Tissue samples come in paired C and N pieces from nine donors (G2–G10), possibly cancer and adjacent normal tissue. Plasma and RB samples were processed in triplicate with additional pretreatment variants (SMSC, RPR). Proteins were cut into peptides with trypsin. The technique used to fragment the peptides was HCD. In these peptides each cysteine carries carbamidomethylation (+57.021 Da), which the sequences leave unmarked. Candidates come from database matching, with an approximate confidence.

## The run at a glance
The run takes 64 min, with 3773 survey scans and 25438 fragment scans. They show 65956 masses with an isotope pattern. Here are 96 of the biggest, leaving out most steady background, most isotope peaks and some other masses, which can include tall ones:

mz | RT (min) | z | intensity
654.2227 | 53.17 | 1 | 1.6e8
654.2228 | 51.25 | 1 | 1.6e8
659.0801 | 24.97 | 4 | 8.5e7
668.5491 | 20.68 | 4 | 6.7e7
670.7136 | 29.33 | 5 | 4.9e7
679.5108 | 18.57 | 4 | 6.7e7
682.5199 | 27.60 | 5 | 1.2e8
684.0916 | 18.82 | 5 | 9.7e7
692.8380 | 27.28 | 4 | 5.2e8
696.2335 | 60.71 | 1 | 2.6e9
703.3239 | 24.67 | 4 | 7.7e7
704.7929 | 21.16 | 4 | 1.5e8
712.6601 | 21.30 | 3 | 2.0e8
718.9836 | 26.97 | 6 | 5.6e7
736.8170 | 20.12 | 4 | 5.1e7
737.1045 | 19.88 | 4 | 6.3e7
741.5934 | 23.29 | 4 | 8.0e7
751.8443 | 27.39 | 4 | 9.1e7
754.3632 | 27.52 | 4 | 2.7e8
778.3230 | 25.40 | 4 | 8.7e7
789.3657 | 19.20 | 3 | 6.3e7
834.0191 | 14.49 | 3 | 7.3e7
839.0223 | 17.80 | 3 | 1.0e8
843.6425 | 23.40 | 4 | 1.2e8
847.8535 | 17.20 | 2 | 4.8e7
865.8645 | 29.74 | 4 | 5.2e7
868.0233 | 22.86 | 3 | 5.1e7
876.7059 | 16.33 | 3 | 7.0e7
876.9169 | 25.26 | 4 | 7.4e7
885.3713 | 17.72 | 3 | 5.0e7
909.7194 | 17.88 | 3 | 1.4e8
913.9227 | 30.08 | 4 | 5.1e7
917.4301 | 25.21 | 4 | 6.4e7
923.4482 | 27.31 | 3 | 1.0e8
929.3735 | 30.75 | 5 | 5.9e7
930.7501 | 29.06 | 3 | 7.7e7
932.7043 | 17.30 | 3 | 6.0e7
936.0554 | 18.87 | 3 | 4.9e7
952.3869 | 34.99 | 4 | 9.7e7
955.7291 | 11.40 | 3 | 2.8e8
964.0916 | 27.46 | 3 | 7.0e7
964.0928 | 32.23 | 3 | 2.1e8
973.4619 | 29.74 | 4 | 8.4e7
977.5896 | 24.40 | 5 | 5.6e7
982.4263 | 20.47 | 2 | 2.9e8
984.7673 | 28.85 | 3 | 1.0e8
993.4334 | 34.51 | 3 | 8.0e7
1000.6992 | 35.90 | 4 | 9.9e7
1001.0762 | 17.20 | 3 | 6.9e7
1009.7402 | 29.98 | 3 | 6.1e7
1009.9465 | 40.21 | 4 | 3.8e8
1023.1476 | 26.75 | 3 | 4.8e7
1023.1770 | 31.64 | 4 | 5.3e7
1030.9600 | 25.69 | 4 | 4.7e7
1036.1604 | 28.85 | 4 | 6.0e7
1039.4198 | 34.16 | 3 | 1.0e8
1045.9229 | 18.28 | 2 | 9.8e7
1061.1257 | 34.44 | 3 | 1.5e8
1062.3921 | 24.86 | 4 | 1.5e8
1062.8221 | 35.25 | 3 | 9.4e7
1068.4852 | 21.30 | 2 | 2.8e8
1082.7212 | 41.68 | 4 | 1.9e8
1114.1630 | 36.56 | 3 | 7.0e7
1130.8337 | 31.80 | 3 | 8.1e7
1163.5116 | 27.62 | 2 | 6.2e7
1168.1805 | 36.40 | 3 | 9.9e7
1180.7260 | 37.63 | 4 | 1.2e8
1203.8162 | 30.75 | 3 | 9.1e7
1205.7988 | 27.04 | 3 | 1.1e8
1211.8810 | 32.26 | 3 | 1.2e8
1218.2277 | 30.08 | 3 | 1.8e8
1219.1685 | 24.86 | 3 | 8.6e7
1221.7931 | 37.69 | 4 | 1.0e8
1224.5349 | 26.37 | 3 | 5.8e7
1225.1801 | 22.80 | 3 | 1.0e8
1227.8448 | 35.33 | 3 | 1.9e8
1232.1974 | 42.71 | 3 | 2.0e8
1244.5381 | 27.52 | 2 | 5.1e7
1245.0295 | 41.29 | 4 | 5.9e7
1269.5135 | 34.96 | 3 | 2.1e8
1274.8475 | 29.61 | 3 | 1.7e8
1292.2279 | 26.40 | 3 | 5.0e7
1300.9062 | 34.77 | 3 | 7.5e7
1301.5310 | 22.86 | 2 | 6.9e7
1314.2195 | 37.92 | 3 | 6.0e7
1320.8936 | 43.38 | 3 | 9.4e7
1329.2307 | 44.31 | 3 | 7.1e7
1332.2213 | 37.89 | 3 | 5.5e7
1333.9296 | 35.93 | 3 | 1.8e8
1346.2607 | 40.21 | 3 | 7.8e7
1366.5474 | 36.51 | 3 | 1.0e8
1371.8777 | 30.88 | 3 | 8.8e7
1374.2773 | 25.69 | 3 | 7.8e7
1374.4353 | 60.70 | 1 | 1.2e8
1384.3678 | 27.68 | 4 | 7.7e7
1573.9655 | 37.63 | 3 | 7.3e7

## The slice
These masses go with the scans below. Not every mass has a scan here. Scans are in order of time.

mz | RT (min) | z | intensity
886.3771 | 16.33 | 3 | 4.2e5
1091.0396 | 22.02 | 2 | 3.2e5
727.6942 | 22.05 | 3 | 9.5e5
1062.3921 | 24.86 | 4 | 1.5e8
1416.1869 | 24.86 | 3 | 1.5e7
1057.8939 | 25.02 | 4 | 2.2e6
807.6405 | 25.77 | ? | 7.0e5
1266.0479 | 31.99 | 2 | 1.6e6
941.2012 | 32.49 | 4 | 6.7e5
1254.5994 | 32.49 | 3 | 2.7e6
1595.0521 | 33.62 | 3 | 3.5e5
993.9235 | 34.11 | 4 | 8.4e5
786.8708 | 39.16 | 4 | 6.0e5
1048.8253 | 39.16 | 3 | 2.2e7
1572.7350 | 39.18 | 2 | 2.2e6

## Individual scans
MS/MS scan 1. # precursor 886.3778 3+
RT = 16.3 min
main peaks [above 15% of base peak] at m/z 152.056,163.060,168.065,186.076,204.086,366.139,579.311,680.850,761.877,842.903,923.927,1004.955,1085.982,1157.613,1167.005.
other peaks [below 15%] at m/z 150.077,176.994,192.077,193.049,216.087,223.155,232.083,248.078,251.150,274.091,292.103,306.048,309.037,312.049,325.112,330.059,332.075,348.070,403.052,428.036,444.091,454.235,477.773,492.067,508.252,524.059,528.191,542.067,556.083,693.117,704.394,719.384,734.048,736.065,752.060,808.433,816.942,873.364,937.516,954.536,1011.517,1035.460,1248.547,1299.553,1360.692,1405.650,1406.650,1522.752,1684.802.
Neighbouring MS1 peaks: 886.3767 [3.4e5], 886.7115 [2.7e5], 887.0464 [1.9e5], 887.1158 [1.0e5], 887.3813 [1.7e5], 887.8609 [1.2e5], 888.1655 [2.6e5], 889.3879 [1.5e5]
Matched peaks:
m/z 704.394: y7
m/z 251.150: b2
m/z 808.433: b8
m/z 719.384: b7-H2O
m/z 223.155: a2
m/z 168.065: ox HexNAc-2H2O
m/z 186.076: ox HexNAc-H2O
m/z 204.086: ox HexNAc
m/z 366.139: ox HexHexNAc
m/z 454.235: Y2+++
m/z 477.773: Y0++
m/z 508.252: Y3+++
m/z 528.191: ox Hex2HexNAc
m/z 579.311: Y1++
m/z 680.850: Y2++
m/z 761.877: Y3++
m/z 842.903: Y4++
m/z 923.927: Y5++
m/z 954.536: Y0
m/z 1157.613: Y1
m/z 1360.692: Y2
m/z 1522.752: Y3
m/z 1684.802: Y4
Top hit: HLNGTITAK with an N-glycan of about 1703 Da, composition not settled
Match probability: 90%

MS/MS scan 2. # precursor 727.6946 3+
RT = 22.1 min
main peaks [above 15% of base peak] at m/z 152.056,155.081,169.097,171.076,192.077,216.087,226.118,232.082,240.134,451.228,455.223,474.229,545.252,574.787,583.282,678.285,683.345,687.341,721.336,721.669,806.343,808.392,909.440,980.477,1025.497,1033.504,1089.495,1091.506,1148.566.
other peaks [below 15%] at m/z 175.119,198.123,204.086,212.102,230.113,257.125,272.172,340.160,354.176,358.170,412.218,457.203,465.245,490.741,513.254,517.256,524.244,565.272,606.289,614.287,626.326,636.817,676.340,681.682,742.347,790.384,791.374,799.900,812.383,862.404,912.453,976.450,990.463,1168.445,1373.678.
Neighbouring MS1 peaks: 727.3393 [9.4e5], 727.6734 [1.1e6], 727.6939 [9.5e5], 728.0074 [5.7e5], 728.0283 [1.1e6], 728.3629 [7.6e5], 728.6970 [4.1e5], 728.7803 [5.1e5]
Matched peaks:
m/z 175.119: y1
m/z 272.172: y2
m/z 626.326: y5
m/z 683.345: y6
m/z 812.383: y7
m/z 909.440: y8
m/z 980.477: y9
m/z 490.741: y9++
m/z 1148.566: y11
m/z 574.787: y11++
m/z 1373.678: y13
m/z 687.341: y13++
m/z 799.900: y15++
m/z 912.453: y17++
m/z 230.113: b2
m/z 358.170: b3
m/z 455.223: b4
m/z 583.282: b5
m/z 808.392: b7
m/z 1033.504: b9
m/z 517.256: y10-H2O++
m/z 212.102: b2-H2O
m/z 340.160: b3-H2O
m/z 565.272: b5-H2O
m/z 790.384: b7-H2O
m/z 791.374: b7-NH3
m/z 155.081: int(GP)
m/z 169.097: int(PA)
m/z 198.123: int(QP-CO)
m/z 226.118: int(QP)
m/z 240.134: int(PAA)
m/z 354.176: int(QPQ)
m/z 451.228: int(QPQP)
m/z 465.245: int(PQPAA)
m/z 676.340: int(PQPQPQ)
Top hit: QTQPQPQPQPAAPEGPEQPR
Match probability: 99%

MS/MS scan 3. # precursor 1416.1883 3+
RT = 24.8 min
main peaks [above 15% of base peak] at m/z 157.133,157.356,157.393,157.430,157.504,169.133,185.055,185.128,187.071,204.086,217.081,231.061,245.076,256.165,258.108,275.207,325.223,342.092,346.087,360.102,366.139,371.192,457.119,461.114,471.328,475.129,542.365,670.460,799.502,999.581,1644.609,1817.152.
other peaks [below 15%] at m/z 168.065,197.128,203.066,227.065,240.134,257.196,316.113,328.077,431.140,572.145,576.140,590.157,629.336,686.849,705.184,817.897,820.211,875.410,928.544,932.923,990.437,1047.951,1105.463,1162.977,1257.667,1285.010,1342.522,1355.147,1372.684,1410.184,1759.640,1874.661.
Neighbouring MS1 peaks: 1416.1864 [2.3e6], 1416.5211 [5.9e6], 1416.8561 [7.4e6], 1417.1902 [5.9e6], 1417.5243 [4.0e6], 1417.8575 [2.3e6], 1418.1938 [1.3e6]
Matched peaks:
m/z 275.207: y2
m/z 471.328: y4
m/z 542.365: y5
m/z 670.460: y6
m/z 799.502: y7
m/z 928.544: y8
m/z 999.581: y9
m/z 1257.667: y11
m/z 629.336: y11++
m/z 1372.684: y12
m/z 686.849: y12++
m/z 817.897: y14++
m/z 875.410: y15++
m/z 932.923: y16++
m/z 990.437: y17++
m/z 1047.951: y18++
m/z 1105.463: y19++
m/z 1162.977: y20++
m/z 1285.010: y22++
m/z 1342.522: y23++
m/z 185.128: b2
m/z 256.165: b3
m/z 371.192: b4
m/z 257.196: y2-H2O
m/z 157.133: a2
m/z 1410.184: precursor-H2O+++
m/z 169.133: int(PV-CO)
m/z 187.071: int(AD)
m/z 197.128: int(PV)
m/z 203.066: int(DD-CO)
m/z 217.081: int(DE-CO)
m/z 227.065: int(DE-H2O)
m/z 231.061: int(DD)
m/z 245.076: int(DE)
m/z 258.108: int(AAD)
m/z 316.113: int(ADE)
m/z 325.223: int(PVK)
m/z 342.092: int(DED-H2O)
m/z 346.087: int(DDD)
m/z 360.102: int(DED)
m/z 431.140: int(ADED)
m/z 461.114: int(DDDD)
m/z 475.129: int(DEDD)
Top hit: LAADEDDDDDDEEDDDEDDDDDDFDDEEAEEKAPVKK
Match probability: 99%

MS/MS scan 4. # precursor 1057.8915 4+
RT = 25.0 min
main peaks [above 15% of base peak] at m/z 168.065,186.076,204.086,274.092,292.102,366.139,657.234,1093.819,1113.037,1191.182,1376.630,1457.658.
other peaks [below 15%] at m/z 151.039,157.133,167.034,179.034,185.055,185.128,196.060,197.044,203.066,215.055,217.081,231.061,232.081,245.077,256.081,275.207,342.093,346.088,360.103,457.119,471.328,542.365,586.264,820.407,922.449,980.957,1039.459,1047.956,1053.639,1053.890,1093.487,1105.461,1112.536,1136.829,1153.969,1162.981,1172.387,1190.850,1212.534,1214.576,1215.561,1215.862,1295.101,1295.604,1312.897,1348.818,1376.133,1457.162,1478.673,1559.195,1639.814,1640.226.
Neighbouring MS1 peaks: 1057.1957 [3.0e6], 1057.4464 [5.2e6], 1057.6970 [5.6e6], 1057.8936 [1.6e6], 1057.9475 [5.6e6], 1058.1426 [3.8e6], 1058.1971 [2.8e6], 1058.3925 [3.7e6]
Matched peaks:
m/z 275.207: y2
m/z 471.328: y4
m/z 542.365: y5
m/z 1047.956: y18++
m/z 1105.461: y19++
m/z 1162.981: y20++
m/z 1348.818: y35+++
m/z 185.128: b2
m/z 1172.387: b11
m/z 1153.969: y20-H2O++
m/z 157.133: a2
m/z 1053.639: precursor-NH3++++
m/z 1053.890: precursor-NH3++++ 13C
Top hit: LAADE[-18.0106]DDDDDDEEDDDEDDDDDDFDDEEAEEKAPVKK
Match probability: 10%
Runners-up: LAADEDDDDDDEEDDDE[-18.0106]DDDDDDFDDEEAEEKAPVKK [5%]; LAADEDDDDDDE[-18.0106]EDDDEDDDDDDFDDEEAEEKAPVKK [5%]; LAADEDDDDDDEE[-18.0106]DDDEDDDDDDFDDEEAEEKAPVKK [5%]

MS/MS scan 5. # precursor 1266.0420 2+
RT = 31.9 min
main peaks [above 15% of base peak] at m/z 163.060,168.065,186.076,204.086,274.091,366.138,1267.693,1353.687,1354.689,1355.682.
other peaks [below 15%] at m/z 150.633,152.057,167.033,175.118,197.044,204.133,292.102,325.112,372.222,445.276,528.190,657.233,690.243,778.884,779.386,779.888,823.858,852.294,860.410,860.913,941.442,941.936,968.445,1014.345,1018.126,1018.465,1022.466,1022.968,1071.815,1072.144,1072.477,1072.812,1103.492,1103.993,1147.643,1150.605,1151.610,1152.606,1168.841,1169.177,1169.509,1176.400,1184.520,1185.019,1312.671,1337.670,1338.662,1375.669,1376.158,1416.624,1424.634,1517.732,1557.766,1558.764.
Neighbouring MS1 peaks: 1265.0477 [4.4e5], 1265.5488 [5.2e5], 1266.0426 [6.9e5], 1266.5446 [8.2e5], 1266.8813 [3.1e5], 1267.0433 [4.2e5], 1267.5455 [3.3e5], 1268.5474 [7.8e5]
Matched peaks:
m/z 204.133: y2
m/z 445.276: y4
m/z 168.065: ox HexNAc-2H2O
m/z 186.076: ox HexNAc-H2O
m/z 204.086: ox HexNAc
m/z 366.138: ox HexHexNAc
m/z 528.190: ox Hex2HexNAc
m/z 778.884: Y2++
m/z 1150.605: Y0
m/z 1353.687: Y1
m/z 779.386: Y2++ 13C
m/z 779.888: Y2++ 13C2
m/z 1151.610: Y0 13C
m/z 1152.606: Y0 13C2
Top hit: YNLSEVLQGK, glycosylated (about 1378 Da of glycan, composition uncertain), taking the precursor as the M+2 isotope peak
Match probability: 90%

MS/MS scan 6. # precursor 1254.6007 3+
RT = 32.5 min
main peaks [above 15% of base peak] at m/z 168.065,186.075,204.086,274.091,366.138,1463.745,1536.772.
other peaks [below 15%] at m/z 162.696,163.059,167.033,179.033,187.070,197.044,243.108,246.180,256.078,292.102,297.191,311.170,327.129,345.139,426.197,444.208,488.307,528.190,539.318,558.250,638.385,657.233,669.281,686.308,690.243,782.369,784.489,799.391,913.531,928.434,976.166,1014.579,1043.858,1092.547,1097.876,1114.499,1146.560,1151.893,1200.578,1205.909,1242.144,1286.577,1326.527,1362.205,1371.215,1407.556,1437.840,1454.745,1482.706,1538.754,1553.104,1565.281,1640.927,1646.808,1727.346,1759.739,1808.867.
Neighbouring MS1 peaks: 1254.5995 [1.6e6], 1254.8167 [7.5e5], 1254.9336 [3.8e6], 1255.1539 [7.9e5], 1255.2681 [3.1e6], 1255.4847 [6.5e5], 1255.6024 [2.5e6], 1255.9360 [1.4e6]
Matched peaks:
m/z 246.180: y2
m/z 488.307: y4
m/z 784.489: y7
m/z 913.531: y8
m/z 1014.579: y9
m/z 187.070: b2
m/z 345.139: b4
m/z 444.208: b5
m/z 558.250: b6
m/z 686.308: b7
m/z 799.391: b8
m/z 928.434: b9
m/z 1114.499: b11
m/z 1286.577: b13
m/z 1482.706: b15
m/z 327.129: b4-H2O
m/z 426.197: b5-H2O
m/z 669.281: b7-NH3
m/z 782.369: b8-NH3
m/z 168.065: ox HexNAc-2H2O
m/z 186.075: ox HexNAc-H2O
m/z 204.086: ox HexNAc
m/z 366.138: ox HexHexNAc
m/z 528.190: ox Hex2HexNAc
m/z 976.166: Y1+++
m/z 1043.858: Y2+++
m/z 1092.547: Y2+Fuc+++
m/z 1097.876: Y3+++
m/z 1151.893: Y4+++
m/z 1205.909: Y5+++
m/z 1362.205: Y0++
m/z 1463.745: Y1++
m/z 1536.772: Y1+Fuc++
m/z 1565.281: Y2++
m/z 1727.346: Y4++
m/z 243.108: int(NQ)
m/z 297.191: int(PAK)
m/z 311.170: int(PVN)
m/z 539.318: int(PAKLE)
m/z 638.385: int(PAKLEV)
Top hit: ADGTVNQIEGEATPVNLTEPAKLEVK with an N-glycan of about 1038 Da, composition not settled
Match probability: 90%

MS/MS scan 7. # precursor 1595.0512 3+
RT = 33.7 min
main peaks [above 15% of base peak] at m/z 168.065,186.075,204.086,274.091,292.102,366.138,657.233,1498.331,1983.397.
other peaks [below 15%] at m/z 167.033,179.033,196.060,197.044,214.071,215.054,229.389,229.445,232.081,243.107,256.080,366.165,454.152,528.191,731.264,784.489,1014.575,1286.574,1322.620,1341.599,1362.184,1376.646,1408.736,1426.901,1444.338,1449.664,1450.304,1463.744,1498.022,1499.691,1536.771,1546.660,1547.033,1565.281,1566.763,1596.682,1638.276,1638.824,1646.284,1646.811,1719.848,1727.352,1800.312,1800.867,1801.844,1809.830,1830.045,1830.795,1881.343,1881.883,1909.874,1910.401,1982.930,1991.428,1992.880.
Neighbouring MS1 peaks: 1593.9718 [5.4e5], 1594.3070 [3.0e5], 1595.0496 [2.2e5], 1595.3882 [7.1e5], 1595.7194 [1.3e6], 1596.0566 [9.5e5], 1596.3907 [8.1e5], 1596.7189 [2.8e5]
Matched peaks: none made
Top hit: no peptide assigned

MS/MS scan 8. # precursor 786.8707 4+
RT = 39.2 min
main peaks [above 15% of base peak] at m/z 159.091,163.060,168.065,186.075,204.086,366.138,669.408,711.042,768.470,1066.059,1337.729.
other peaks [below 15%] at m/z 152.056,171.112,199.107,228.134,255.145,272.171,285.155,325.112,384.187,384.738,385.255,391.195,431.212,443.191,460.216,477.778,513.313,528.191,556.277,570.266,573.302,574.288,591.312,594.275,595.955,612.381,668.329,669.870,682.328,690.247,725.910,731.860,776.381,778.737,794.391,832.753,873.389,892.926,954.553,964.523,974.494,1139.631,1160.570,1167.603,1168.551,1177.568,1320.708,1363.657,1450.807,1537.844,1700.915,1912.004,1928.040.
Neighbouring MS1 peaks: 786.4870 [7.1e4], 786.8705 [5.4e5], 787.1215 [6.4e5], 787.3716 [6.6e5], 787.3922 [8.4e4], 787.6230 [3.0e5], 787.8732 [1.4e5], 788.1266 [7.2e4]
Matched peaks:
m/z 272.171: y2
m/z 385.255: y3
m/z 513.313: y4
m/z 612.381: y5
m/z 669.408: y6
m/z 768.470: y7
m/z 384.738: y7++
m/z 954.553: y8
m/z 477.778: y8++
m/z 1139.631: y10
m/z 1337.729: y12
m/z 1450.807: y13
m/z 725.910: y13++
m/z 1537.844: y14
m/z 1700.915: y15
m/z 228.134: b2
m/z 391.195: b3
m/z 591.312: b5
m/z 974.494: b9
m/z 1160.570: b10
m/z 255.145: y2-NH3
m/z 1320.708: y12-NH3
m/z 460.216: b4-H2O
m/z 573.302: b5-H2O
m/z 574.288: b5-NH3
m/z 168.065: ox HexNAc-2H2O
m/z 186.075: ox HexNAc-H2O
m/z 204.086: ox HexNAc
m/z 366.138: ox HexHexNAc
m/z 528.191: ox Hex2HexNAc
m/z 711.042: Y1+++
m/z 778.737: Y2+++
m/z 832.753: Y3+++
m/z 964.523: Y0++
m/z 1066.059: Y1++
m/z 1167.603: Y2++
m/z 1928.040: Y0
m/z 171.112: int(PT-CO)
m/z 199.107: int(PT)
m/z 285.155: int(GVQ)
m/z 384.187: int(PTGQ)
m/z 570.266: int(PTGQW)
m/z 159.091: Imm-W
Top hit: LN[+1216.4229]YSLPTGQWVGVQLPR
Match probability: 90%

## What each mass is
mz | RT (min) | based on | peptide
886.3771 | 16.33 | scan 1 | HLNGTITAK, glycosylated (about 1703 Da of glycan, composition uncertain)
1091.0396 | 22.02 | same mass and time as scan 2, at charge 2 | QTQPQPQPQPAAPEGPEQPR
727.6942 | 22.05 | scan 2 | QTQPQPQPQPAAPEGPEQPR
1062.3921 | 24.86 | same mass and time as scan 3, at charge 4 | LAADEDDDDDDEEDDDEDDDDDDFDDEEAEEKAPVKK
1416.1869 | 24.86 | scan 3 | LAADEDDDDDDEEDDDEDDDDDDFDDEEAEEKAPVKK
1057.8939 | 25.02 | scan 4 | LAADE[-18.0106]DDDDDDEEDDDEDDDDDDFDDEEAEEKAPVKK (only a guess)
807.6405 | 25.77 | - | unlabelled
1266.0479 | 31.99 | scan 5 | YNLSEVLQGK carrying about 1378 Da of N-glycan of unsettled composition, taking the precursor as the M+2 isotope peak
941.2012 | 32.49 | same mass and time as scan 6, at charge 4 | ADGTVNQIEGEATPVNLTEPAKLEVK carrying about 1038 Da of N-glycan of unsettled composition
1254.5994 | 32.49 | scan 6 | ADGTVNQIEGEATPVNLTEPAKLEVK plus an N-glycan near 1038 Da; its composition is open
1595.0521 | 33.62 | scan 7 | unlabelled
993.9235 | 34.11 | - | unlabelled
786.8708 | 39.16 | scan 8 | LN[+1216.4229]YSLPTGQWVGVQLPR
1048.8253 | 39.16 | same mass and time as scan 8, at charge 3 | LN[+1216.4229]YSLPTGQWVGVQLPR
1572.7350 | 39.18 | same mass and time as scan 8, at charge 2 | LN[+1216.4229]YSLPTGQWVGVQLPR